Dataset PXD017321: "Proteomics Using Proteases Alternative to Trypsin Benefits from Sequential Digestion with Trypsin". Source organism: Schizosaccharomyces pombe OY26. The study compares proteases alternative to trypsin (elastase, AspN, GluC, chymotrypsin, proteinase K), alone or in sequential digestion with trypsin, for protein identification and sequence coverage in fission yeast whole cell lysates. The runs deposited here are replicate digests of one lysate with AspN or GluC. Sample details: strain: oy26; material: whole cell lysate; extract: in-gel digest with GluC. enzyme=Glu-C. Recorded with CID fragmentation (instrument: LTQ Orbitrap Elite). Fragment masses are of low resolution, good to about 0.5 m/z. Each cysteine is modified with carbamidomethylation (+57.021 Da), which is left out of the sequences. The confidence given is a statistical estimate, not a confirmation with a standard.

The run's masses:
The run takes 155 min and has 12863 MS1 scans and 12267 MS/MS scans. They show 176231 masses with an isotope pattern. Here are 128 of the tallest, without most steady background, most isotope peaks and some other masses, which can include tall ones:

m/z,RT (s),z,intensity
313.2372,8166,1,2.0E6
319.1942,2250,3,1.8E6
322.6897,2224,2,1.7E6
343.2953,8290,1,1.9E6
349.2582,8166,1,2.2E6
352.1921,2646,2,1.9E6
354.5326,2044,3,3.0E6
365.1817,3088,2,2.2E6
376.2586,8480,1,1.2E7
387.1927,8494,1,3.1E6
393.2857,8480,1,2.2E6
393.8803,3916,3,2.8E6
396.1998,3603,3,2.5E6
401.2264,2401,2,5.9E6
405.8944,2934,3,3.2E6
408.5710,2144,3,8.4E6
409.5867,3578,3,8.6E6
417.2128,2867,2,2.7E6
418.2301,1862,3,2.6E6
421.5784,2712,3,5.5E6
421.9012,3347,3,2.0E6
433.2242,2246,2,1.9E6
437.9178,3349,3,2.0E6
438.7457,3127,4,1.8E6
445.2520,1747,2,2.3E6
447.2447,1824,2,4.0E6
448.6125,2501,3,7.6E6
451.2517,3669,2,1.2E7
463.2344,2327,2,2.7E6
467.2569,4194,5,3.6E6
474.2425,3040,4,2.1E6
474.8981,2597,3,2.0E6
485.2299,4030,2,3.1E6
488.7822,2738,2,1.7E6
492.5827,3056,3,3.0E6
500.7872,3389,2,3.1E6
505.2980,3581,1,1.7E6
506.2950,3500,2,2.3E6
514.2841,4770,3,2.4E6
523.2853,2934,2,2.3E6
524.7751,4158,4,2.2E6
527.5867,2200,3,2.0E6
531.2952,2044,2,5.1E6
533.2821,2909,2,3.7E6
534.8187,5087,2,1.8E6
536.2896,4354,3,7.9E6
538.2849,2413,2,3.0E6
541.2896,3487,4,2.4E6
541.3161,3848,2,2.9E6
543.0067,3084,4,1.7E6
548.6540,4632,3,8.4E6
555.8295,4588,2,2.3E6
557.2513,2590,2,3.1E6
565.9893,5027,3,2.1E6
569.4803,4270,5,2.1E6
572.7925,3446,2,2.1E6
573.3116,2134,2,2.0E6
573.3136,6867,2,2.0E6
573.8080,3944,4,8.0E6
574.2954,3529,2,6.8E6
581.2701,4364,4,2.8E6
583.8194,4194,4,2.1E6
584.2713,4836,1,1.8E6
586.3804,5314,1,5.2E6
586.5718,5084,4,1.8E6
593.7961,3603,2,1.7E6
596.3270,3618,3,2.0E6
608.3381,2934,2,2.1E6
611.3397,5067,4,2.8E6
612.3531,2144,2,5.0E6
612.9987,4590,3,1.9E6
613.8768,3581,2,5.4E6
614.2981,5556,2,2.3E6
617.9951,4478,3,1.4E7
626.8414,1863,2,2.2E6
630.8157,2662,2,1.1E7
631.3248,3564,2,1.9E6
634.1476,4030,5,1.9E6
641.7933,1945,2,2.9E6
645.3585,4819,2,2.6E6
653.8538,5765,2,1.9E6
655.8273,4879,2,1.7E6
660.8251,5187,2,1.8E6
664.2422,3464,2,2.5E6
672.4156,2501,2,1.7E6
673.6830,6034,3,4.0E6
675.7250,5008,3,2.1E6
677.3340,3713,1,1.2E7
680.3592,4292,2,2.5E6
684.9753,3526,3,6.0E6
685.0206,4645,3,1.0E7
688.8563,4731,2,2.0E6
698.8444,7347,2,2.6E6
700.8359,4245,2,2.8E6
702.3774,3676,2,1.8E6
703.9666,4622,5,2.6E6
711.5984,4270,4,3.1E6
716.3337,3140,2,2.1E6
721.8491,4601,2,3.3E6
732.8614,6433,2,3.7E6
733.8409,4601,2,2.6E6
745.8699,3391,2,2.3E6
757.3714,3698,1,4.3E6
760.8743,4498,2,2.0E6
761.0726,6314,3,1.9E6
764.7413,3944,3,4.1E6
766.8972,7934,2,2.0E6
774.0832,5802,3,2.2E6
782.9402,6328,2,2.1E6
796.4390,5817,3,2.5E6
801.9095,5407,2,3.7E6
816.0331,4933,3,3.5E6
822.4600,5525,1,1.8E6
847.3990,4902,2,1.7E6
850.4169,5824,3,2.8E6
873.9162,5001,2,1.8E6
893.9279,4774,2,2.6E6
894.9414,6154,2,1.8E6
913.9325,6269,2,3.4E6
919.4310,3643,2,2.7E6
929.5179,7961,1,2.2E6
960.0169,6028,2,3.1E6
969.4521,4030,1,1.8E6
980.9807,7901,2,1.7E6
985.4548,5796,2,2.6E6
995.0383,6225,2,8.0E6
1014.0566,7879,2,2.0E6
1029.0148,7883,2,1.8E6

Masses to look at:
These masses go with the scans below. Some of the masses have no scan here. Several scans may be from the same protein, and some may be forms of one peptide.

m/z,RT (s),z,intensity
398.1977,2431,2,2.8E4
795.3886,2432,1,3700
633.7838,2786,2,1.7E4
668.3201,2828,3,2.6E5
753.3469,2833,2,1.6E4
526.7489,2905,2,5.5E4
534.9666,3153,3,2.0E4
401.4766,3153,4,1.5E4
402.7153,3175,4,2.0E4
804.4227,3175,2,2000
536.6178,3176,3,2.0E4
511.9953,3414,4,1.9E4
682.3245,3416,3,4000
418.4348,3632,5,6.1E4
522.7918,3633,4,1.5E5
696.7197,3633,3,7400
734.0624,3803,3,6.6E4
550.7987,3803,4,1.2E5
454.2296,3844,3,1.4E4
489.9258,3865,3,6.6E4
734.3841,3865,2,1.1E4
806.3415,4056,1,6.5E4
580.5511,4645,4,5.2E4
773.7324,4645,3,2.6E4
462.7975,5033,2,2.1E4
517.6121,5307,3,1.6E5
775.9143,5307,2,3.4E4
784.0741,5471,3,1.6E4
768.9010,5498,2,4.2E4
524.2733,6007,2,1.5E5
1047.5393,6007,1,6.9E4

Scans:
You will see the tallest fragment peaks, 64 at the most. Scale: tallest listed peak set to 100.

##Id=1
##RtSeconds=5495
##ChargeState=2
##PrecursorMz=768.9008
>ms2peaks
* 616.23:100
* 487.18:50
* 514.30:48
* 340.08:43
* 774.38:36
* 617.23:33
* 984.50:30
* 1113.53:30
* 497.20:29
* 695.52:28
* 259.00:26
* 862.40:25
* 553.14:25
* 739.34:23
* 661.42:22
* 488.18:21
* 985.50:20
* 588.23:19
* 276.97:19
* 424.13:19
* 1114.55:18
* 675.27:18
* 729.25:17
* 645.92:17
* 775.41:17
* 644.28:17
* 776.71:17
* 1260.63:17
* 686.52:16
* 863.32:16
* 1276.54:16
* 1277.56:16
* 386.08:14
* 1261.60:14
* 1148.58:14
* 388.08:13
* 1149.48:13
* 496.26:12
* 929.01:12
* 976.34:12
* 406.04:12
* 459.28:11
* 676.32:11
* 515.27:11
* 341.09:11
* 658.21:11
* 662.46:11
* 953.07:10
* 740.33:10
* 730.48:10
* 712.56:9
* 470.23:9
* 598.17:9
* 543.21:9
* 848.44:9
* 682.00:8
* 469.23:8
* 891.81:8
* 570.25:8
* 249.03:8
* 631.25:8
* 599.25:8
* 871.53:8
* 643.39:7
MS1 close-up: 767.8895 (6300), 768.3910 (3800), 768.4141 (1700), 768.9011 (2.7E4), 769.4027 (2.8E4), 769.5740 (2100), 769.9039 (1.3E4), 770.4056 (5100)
Best match: IFKTANVPIEFEE (near certain, 99%)
Source protein: Isocitrate dehydrogenase [NAD] subunit 1, mitochondrial (idh1, O13696)
Ions assigned: 259.00 is y2-18 | 276.97 is y2 | 424.13 is y3 | 543.21 is b5-18 | 553.14 is y4 | 631.25 is b11^2 | 658.21 is b6-17 | 675.27 is b6 | 712.56 is y12^2 | 774.38 is b7 | 775.41 is b7 13C | 862.40 is y7 | 863.32 is y7 13C | 871.53 is b8 | 976.34 is y8 | 984.50 is b9 | 985.50 is b9 13C | 1113.53 is b10 | 1114.55 is b10 13C | 1148.58 is y10 | 1260.63 is b11 | 1261.60 is b11 13C | 1276.54 is y11 | 1277.56 is y11 13C

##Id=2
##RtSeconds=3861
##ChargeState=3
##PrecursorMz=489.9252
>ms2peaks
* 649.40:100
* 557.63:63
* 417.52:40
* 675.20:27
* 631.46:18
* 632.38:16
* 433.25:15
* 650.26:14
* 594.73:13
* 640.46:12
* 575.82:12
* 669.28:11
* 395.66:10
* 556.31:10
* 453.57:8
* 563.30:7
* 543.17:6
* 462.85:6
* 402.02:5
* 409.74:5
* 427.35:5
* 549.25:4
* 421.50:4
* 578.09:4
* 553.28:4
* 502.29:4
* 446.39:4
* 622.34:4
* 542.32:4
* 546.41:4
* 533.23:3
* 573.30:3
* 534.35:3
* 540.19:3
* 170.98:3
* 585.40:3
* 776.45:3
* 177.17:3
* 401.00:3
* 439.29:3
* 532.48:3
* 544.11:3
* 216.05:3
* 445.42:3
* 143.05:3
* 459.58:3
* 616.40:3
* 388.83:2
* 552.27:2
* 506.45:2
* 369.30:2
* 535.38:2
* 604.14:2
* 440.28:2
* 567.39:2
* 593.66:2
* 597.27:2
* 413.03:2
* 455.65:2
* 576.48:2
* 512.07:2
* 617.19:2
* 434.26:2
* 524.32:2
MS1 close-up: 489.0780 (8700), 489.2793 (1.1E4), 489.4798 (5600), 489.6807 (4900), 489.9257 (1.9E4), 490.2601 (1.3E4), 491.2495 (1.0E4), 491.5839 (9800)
Best match: AVFARCLSSLKSE (near certain, 99%)
Source protein: 6-phosphogluconate dehydrogenase, decarboxylating (SPBC660.16, P78812)
Ions assigned: 170.98 is b2 | 433.25 is y11^3 | 563.30 is y5 | 575.82 is y10^2 | 640.46 is y11-18^2 | 649.40 is y11^2

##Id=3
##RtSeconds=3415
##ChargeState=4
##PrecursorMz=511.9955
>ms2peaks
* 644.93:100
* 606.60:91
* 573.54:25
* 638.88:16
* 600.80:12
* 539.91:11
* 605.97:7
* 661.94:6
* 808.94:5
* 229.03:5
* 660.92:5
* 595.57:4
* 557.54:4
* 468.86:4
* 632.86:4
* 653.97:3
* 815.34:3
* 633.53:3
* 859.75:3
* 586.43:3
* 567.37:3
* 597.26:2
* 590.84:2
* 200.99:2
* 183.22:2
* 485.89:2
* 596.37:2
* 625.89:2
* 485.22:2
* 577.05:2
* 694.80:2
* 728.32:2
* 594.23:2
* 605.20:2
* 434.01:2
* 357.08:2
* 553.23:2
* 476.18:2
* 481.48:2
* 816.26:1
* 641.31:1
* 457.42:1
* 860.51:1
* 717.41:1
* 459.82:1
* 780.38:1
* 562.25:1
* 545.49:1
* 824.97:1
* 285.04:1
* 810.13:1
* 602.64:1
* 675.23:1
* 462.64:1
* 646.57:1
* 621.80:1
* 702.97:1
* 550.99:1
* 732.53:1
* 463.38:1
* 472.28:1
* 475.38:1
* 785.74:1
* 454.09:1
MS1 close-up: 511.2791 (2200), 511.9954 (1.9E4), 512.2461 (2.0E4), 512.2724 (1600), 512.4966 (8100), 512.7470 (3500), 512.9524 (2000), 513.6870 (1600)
Best match: IDVTGMEKNNKSSGDALHE (near certain, 99%)
Source protein: Isocitrate dehydrogenase [NAD] subunit 1, mitochondrial (idh1, O13696)
Ions assigned: 200.99 is a2 | 229.03 is b2 | 539.91 is y15^3 | 573.54 is y16^3 | 586.43 is y11^2 | 606.60 is y17^3 | 638.88 is y18-18^3 | 644.93 is y18^3 | 808.94 is y15^2

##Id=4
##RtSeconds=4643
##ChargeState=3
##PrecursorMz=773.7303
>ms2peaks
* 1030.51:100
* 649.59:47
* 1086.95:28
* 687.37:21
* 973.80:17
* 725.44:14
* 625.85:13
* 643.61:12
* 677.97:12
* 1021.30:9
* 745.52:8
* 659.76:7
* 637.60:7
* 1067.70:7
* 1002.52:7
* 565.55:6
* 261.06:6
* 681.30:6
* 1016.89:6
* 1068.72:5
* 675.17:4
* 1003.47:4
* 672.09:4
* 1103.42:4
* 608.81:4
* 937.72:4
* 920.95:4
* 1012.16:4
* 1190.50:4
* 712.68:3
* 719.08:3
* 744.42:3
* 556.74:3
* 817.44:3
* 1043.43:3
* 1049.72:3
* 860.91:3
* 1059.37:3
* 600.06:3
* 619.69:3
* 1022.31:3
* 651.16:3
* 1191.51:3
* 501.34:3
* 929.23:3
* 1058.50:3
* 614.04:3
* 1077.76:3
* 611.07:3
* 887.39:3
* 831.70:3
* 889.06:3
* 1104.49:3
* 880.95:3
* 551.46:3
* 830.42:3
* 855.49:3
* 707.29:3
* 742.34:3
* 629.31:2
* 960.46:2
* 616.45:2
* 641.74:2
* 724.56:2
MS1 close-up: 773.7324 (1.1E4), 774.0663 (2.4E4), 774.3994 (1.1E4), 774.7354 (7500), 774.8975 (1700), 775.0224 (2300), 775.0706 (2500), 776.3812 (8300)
Best match: GKTLTKDLGGSASTGDFTHAILE (near certain, 99%)
Source protein: Isocitrate dehydrogenase [NAD] subunit 1, mitochondrial (idh1, O13696)
Ions assigned: 261.06 is y2 | 501.34 is b5 | 608.81 is b13^2 | 625.85 is b19^3 | 629.31 is b6 | 643.61 is b20-18^3 or b20-17^3 | 649.59 is b20^3 | 687.37 is b21^3 or b15^2 | 744.42 is b7 | 745.52 is b16^2 | 830.42 is y7 | 960.46 is y19^2 | 973.80 is b20^2 | 1002.52 is y9 | 1003.47 is y9 13C | 1021.30 is b21-18^2 or b21-17^2 | 1030.51 is b21^2 | 1058.50 is b11 | 1067.70 is y21^2 | 1086.95 is b22^2 | 1103.42 is y10 | 1104.49 is y10 13C | 1190.50 is y11 | 1191.51 is y11 13C

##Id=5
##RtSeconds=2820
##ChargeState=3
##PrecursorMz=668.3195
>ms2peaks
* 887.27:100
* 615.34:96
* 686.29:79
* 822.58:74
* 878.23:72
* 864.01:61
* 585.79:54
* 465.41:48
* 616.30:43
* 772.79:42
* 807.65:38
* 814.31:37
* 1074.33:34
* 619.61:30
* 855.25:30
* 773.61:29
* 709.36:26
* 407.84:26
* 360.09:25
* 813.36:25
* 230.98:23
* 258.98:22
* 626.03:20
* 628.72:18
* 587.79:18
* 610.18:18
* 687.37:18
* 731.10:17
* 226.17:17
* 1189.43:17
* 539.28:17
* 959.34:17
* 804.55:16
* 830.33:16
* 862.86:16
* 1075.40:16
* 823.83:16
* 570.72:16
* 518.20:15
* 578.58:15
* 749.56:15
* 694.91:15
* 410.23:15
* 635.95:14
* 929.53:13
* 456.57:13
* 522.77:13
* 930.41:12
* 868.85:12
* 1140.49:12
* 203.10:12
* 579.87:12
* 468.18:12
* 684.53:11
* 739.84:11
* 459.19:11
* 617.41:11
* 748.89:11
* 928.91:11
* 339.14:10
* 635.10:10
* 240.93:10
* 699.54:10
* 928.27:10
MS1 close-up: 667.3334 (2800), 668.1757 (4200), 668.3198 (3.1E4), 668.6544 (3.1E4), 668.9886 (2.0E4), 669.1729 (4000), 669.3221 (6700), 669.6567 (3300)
Best match: unidentified

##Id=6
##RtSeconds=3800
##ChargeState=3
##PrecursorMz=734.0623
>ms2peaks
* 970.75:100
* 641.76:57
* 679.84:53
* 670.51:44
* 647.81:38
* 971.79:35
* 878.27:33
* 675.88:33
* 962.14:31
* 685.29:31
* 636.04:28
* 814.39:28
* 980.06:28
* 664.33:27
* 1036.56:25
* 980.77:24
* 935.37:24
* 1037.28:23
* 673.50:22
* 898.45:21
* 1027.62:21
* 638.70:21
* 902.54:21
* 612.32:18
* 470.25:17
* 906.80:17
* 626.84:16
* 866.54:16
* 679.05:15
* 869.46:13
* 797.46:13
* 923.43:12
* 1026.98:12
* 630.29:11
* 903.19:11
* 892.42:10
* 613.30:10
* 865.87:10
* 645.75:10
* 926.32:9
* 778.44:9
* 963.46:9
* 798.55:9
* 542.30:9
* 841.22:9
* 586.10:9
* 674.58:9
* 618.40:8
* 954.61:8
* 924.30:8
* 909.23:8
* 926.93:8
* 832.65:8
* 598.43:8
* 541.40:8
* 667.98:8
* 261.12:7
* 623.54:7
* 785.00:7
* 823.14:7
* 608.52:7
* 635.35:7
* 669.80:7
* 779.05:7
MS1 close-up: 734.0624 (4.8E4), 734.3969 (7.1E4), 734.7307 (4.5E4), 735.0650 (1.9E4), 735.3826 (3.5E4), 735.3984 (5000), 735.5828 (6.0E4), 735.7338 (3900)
Best match: KILDAAGQKGTGKWTAQNALE (near certain, 99%)
Source protein: 6-phosphogluconate dehydrogenase, decarboxylating (SPBC660.16, P78812)
Ions assigned: 261.12 is y2 | 470.25 is b4 | 541.40 is b5 | 542.30 is b11^2 | 612.32 is b6 | 635.35 is b13^2 | 638.70 is y12^2 | 647.81 is b19^3 or y19-18^3 | 685.29 is b20^3 | 778.44 is b15^2 | 797.46 is b8 | 814.39 is b16^2 | 865.87 is y17^2 | 878.27 is b17^2 | 923.43 is y18^2 | 935.37 is b18^2 | 970.75 is b19^2 | 980.06 is y19^2 | 1026.98 is b20^2 | 1036.56 is y20^2

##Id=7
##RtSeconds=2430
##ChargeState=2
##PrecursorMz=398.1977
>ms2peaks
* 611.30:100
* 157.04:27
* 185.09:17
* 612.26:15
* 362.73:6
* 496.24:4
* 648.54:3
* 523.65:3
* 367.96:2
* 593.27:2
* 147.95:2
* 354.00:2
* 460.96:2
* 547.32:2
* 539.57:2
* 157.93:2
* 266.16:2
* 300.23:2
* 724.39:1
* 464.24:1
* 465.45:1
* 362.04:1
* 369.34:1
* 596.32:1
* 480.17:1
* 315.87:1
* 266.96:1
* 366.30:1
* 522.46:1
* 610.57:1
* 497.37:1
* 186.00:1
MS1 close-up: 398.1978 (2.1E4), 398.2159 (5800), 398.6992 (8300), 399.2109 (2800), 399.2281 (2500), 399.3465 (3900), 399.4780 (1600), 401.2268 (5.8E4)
Best match: AIDKYGE (near certain, 99%)
Source protein: Glutathione reductase (pgr1, P78965)
Ions assigned: 147.95 is y1 | 157.04 is a2 | 185.09 is b2 | 362.73 is y6^2 | 367.96 is y3 | 496.24 is y4 | 497.37 is y4 13C | 593.27 is y5-18 | 611.30 is y5 | 612.26 is y5 13C | 648.54 is b6

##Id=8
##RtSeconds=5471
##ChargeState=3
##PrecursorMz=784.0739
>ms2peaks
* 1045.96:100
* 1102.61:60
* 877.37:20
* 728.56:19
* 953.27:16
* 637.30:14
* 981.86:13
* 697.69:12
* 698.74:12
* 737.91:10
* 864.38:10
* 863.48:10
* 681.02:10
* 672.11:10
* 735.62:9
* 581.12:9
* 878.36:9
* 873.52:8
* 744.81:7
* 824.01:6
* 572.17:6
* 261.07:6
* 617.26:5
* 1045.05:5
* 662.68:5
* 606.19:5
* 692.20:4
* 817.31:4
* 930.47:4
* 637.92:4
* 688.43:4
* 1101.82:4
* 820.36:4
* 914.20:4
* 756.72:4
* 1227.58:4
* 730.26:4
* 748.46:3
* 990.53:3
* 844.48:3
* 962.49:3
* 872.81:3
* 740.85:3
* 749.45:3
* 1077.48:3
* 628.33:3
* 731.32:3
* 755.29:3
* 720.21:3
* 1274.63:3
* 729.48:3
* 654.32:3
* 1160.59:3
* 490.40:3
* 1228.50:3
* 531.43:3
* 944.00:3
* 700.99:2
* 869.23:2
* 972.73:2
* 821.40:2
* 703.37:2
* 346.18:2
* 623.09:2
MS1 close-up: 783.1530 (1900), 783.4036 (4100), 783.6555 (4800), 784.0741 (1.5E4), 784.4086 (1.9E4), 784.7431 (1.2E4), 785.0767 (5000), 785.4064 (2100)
Best match: TYQRTNVPTVLSLGDVCGKLE (near certain, 98%)
Source protein: Glutathione reductase (pgr1, P78965)
Ions assigned: 261.07 is y2 | 581.12 is b10^2 | 606.19 is y5 | 637.30 is b11^2 | 672.11 is b12-18^2 | 681.02 is b12^2 | 697.69 is b19^3 | 728.56 is b13-18^2 | 820.36 is y7 | 821.40 is y7 13C | 863.48 is b7 | 864.38 is b16-17^2 or b16-18^2 | 877.37 is y8 | 878.36 is y8 13C | 953.27 is b17^2 | 981.86 is b18^2 | 990.53 is y9 | 1045.96 is b19^2 | 1077.48 is y10 | 1160.59 is b10

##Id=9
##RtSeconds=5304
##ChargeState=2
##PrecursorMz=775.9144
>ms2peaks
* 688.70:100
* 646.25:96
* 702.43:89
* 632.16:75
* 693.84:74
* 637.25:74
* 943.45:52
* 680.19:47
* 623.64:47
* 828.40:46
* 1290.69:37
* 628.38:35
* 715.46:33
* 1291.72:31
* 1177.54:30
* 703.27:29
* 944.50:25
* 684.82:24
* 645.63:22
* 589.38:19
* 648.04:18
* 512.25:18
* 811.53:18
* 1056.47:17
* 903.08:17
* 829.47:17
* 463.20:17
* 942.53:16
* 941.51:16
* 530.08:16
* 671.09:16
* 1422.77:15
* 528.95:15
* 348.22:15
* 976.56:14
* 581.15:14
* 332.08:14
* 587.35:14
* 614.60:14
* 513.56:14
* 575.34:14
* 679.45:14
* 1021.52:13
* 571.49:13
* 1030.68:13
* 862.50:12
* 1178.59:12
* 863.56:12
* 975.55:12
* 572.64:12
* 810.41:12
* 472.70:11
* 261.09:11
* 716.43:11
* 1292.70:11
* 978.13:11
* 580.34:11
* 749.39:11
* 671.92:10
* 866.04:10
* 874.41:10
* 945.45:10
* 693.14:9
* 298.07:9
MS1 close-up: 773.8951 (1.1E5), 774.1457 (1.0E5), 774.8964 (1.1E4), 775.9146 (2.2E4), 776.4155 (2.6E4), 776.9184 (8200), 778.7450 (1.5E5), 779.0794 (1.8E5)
Best match: KWNTGKLDSFLIE (near certain, 99%)
Source protein: 6-phosphogluconate dehydrogenase, decarboxylating (SPBC660.16, P78812)
Ions assigned: 261.09 is y2 | 298.07 is b2-17 | 512.25 is b4-18 | 587.35 is b5 | 589.38 is b10^2 | 702.43 is b12^2 | 715.46 is b6 | 716.43 is b6 13C | 810.41 is b7-18 | 828.40 is b7 | 829.47 is b7 13C | 943.45 is b8 | 944.50 is b8 13C | 1021.52 is y9 | 1177.54 is b10 | 1178.59 is b10 13C | 1290.69 is b11 | 1291.72 is b11 13C | 1422.77 is y12

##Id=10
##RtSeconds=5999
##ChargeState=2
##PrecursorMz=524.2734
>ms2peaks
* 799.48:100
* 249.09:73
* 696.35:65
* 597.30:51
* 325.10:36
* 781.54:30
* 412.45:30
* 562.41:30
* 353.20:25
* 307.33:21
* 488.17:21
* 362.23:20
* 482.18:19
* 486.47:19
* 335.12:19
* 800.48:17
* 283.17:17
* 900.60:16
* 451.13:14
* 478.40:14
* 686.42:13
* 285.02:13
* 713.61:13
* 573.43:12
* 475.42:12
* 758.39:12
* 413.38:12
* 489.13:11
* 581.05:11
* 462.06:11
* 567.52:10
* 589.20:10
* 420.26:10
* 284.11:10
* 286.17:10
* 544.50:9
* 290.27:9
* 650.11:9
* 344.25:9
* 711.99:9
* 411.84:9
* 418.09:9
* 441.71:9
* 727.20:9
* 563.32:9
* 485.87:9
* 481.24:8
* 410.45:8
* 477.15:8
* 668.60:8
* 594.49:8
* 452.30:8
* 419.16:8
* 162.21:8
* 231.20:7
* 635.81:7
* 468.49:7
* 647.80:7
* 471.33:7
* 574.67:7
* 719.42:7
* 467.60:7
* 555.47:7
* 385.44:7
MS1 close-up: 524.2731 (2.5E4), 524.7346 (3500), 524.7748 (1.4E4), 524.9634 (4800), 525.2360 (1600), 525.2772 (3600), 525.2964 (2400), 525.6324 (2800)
Best match: MGTPVSLITE (near certain, 99%)
Source protein: 6-phosphogluconate dehydrogenase, decarboxylating (SPBC660.16, P78812)
Ions assigned: 231.20 is y2-18 | 249.09 is y2 | 290.27 is b3 | 344.25 is y3-18 | 362.23 is y3 | 468.49 is b5-18 | 475.42 is y4 | 486.47 is b5 | 555.47 is b6-18 | 562.41 is y5 | 563.32 is y5 13C | 573.43 is b6 | 668.60 is b7-18 | 686.42 is b7 | 758.39 is y7 | 781.54 is b8-18 | 799.48 is b8 | 800.48 is b8 13C | 900.60 is b9

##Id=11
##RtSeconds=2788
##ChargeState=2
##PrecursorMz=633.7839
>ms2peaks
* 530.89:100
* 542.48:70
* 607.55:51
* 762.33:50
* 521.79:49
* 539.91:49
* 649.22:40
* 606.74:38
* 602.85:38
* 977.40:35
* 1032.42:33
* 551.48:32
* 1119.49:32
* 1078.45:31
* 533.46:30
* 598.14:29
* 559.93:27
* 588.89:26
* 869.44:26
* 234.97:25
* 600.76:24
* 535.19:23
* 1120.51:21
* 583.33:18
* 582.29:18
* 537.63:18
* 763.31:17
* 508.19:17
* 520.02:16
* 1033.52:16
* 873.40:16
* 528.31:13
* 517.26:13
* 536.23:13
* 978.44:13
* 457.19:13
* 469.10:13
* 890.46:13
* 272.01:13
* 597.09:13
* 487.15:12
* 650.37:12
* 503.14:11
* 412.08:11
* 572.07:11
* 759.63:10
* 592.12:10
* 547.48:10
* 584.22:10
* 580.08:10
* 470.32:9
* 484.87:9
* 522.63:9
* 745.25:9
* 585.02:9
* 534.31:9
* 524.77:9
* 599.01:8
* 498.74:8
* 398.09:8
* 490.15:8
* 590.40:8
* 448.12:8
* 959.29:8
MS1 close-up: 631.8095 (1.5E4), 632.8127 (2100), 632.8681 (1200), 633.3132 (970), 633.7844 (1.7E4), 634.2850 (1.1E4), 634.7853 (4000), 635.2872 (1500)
Best match: STTSQLNHYSE (near certain, 99%)
Source protein: Oxysterol-binding protein homolog C23H4.01c (osh3, O13944)
Ions assigned: 234.97 is y2 | 272.01 is b3-18 | 398.09 is y3 | 487.15 is b5-18 | 535.19 is y4 | 539.91 is y9^2 | 590.40 is y10^2 | 649.22 is y5 | 650.37 is y5 13C | 745.25 is y6-17 | 762.33 is y6 | 763.31 is y6 13C | 869.44 is b8 | 890.46 is y7 | 977.40 is y8 | 978.44 is y8 13C | 1032.42 is b9 | 1033.52 is b9 13C | 1078.45 is y9 | 1119.49 is b10 | 1120.51 is b10 13C

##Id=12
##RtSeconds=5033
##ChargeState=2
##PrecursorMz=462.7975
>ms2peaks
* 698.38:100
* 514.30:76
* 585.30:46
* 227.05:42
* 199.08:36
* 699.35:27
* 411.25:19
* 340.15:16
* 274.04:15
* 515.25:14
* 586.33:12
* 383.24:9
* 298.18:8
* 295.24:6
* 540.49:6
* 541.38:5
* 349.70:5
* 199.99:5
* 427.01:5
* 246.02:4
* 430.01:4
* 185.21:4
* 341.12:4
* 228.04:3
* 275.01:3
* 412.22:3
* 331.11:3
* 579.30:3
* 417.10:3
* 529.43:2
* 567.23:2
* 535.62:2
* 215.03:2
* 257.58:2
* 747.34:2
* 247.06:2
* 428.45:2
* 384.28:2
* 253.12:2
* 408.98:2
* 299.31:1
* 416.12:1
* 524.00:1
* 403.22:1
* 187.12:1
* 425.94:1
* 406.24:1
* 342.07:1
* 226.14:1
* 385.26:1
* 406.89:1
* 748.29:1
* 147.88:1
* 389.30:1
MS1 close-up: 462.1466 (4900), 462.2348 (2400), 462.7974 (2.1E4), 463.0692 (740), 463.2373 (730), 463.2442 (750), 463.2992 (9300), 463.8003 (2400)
Best match: LLLAPRLE (near certain, 99%)
Source protein: Protein transport protein sec23-2 (sec232, O94672)
Ions assigned: 199.08 is a2 | 227.05 is b2 | 257.58 is y4^2 | 340.15 is b3 | 349.70 is y6^2 | 383.24 is a4 | 411.25 is b4 | 412.22 is b4 13C | 417.10 is y3 | 514.30 is y4 | 515.25 is y4 13C | 567.23 is y5-18 | 585.30 is y5 | 586.33 is y5 13C | 698.38 is y6 | 699.35 is y6 13C

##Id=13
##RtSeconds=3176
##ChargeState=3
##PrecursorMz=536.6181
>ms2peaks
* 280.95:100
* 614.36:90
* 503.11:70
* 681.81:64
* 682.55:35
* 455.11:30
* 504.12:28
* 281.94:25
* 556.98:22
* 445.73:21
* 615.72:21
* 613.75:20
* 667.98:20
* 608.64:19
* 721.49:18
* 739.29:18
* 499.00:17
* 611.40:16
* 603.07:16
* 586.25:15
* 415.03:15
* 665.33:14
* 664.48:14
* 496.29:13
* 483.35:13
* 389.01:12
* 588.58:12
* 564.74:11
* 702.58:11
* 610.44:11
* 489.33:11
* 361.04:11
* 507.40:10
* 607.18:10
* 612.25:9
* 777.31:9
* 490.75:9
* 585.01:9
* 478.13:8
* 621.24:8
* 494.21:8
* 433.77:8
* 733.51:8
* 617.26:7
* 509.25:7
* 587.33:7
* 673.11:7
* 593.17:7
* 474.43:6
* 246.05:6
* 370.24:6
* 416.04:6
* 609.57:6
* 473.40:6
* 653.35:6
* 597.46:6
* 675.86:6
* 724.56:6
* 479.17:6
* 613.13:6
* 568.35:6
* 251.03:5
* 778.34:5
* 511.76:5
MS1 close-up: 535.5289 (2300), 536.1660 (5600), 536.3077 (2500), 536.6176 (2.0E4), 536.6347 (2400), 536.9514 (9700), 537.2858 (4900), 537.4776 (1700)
Best match: AADKSLPADKDIHIN (near certain, 99%)
Source protein: 6-phosphogluconate dehydrogenase, decarboxylating (SPBC660.16, P78812)
Ions assigned: 246.05 is y2 | 473.40 is b5 | 496.29 is y4 | 511.76 is y9^2 | 556.98 is b11^2 | 586.25 is b6 | 587.33 is b6 13C | 611.40 is y5 | 675.86 is y12^2 | 681.81 is b13^2 | 733.51 is y13^2 | 739.29 is y6

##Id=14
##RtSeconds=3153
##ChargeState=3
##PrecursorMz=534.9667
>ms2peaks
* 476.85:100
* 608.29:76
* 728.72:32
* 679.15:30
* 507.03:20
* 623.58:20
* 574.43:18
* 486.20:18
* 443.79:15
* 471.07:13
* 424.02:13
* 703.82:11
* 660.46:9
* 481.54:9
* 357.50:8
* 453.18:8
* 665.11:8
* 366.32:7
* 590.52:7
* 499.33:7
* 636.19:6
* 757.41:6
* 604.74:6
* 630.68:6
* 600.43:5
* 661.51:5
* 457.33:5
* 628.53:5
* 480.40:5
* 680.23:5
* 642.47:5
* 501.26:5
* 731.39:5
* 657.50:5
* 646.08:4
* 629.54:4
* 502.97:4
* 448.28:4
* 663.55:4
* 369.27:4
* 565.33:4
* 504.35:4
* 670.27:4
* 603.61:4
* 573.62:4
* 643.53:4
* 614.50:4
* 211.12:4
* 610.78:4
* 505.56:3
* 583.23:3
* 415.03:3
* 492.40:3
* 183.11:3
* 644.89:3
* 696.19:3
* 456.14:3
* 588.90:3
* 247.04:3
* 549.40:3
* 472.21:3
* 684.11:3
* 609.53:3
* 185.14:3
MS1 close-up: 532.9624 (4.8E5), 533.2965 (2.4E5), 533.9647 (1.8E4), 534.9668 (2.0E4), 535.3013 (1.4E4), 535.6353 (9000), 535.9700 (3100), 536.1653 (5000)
Best match: VLRYKADDGKPLVE (near certain, 99%)
Source protein: 6-phosphogluconate dehydrogenase, decarboxylating (SPBC660.16, P78812)
Ions assigned: 247.04 is y2 | 369.27 is b3 | 424.02 is b7^2 | 457.33 is y4 | 481.54 is b8^2 | 486.20 is b13^3 | 660.46 is b5 | 679.15 is b12^2 | 728.72 is b13^2 | 731.39 is b6 | 757.41 is y7

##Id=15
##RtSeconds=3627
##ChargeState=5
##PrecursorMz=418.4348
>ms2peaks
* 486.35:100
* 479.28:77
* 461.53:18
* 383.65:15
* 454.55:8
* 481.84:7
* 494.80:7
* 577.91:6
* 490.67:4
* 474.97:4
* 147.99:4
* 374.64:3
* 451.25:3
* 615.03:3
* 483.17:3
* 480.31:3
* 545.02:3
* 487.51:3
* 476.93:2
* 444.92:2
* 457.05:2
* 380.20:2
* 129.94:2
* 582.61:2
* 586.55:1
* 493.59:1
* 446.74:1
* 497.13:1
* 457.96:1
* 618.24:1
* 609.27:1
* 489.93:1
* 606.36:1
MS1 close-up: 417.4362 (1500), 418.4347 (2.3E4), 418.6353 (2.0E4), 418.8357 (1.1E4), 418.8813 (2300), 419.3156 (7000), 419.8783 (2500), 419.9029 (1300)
Best match: ITRDVLRYKADDGKPLVE (very likely, 85%); alternatively anything else (long shot, 15%)
Source protein: 6-phosphogluconate dehydrogenase, decarboxylating (SPBC660.16, P78812)
Ions assigned: 147.99 is y1 | 486.35 is b4 | 487.51 is b4 13C

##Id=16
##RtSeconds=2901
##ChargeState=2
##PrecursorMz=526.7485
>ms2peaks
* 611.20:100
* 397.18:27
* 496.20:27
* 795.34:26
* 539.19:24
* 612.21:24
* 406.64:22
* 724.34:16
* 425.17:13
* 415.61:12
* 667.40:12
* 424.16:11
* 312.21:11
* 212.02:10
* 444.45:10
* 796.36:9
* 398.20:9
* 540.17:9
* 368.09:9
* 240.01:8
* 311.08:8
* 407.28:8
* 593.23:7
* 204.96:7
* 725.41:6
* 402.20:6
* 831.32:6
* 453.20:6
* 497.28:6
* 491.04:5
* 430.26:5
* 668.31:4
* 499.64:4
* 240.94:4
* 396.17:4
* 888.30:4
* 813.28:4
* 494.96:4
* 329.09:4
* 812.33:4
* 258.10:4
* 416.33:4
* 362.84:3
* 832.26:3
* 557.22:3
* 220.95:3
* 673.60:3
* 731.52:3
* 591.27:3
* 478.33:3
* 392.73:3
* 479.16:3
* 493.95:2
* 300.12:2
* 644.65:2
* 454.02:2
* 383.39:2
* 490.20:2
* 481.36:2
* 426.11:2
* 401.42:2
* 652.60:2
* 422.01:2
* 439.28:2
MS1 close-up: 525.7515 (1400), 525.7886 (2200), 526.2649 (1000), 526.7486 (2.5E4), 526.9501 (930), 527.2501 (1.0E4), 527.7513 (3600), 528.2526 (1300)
Against scan 7, this peptide measures about 257.10 Da heavier. The peaks in common include scan 7's y3, y4 and y5.
Best match: QEAIDKYGE (near certain, 99%)
Source protein: Glutathione reductase (pgr1, P78965)
Ions assigned: 204.96 is y2 | 240.01 is b2-18 | 258.10 is b2 | 311.08 is b3-18 | 312.21 is b3-17 | 329.09 is b3 | 368.09 is y3 | 424.16 is b4-18 | 425.17 is b4-17 | 426.11 is b4-17 13C | 496.20 is y4 | 497.28 is y4 13C | 539.19 is b5-18 | 557.22 is b5 | 593.23 is y5-18 | 611.20 is y5 | 612.21 is y5 13C | 724.34 is y6 | 725.41 is y6 13C | 795.34 is y7 | 796.36 is y7 13C | 831.32 is b7-17 | 832.26 is b7-17 13C | 888.30 is b8-17

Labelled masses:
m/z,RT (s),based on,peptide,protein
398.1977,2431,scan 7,AIDKYGE,pgr1
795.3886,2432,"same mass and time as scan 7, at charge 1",AIDKYGE,pgr1
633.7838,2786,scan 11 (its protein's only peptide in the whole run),STTSQLNHYSE,osh3 (rests on one peptide)
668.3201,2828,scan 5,unassigned,-
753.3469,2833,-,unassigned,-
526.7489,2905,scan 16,QEAIDKYGE,pgr1
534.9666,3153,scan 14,VLRYKADDGKPLVE,SPBC660.16
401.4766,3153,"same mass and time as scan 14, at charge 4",VLRYKADDGKPLVE,SPBC660.16
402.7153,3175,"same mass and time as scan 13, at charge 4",AADKSLPADKDIHIN,SPBC660.16
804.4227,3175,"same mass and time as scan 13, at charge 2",AADKSLPADKDIHIN,SPBC660.16
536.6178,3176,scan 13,AADKSLPADKDIHIN,SPBC660.16
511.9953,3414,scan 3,IDVTGMEKNNKSSGDALHE,idh1
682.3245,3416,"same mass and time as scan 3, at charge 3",IDVTGMEKNNKSSGDALHE,idh1
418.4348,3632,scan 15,ITRDVLRYKADDGKPLVE,SPBC660.16
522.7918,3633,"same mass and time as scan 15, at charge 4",ITRDVLRYKADDGKPLVE,SPBC660.16
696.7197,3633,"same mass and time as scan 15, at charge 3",ITRDVLRYKADDGKPLVE,SPBC660.16
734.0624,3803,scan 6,KILDAAGQKGTGKWTAQNALE,SPBC660.16
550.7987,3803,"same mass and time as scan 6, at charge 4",KILDAAGQKGTGKWTAQNALE,SPBC660.16
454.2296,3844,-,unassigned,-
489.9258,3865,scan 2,AVFARCLSSLKSE,SPBC660.16
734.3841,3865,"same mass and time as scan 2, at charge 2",AVFARCLSSLKSE,SPBC660.16
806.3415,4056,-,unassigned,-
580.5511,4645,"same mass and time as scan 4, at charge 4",GKTLTKDLGGSASTGDFTHAILE,idh1
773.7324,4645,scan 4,GKTLTKDLGGSASTGDFTHAILE,idh1
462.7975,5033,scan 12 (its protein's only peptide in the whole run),LLLAPRLE,sec232 (rests on one peptide)
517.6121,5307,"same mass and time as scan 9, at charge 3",KWNTGKLDSFLIE,SPBC660.16
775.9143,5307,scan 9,KWNTGKLDSFLIE,SPBC660.16
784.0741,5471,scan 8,TYQRTNVPTVLSLGDVCGKLE,pgr1
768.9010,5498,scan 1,IFKTANVPIEFEE,idh1
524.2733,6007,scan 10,MGTPVSLITE,SPBC660.16
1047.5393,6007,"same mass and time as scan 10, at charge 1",MGTPVSLITE,SPBC660.16

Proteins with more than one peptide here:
- Scans 1, 3 and 4: 3 peptides of Isocitrate dehydrogenase [NAD] subunit 1, mitochondrial (idh1, O13696). These scans cover residues 42-73 and 329-351 of its 356 residues.
- Scans 2, 6, 9, 10, 13, 14 and 15: 7 peptides of 6-phosphogluconate dehydrogenase, decarboxylating (SPBC660.16, P78812). These scans cover residues 225-299 and 463-477 of its 492 residues.
- Scans 7, 8 and 16: 3 peptides of Glutathione reductase (pgr1, P78965). These scans cover residues 301-321 and 369-377 of its 464 residues.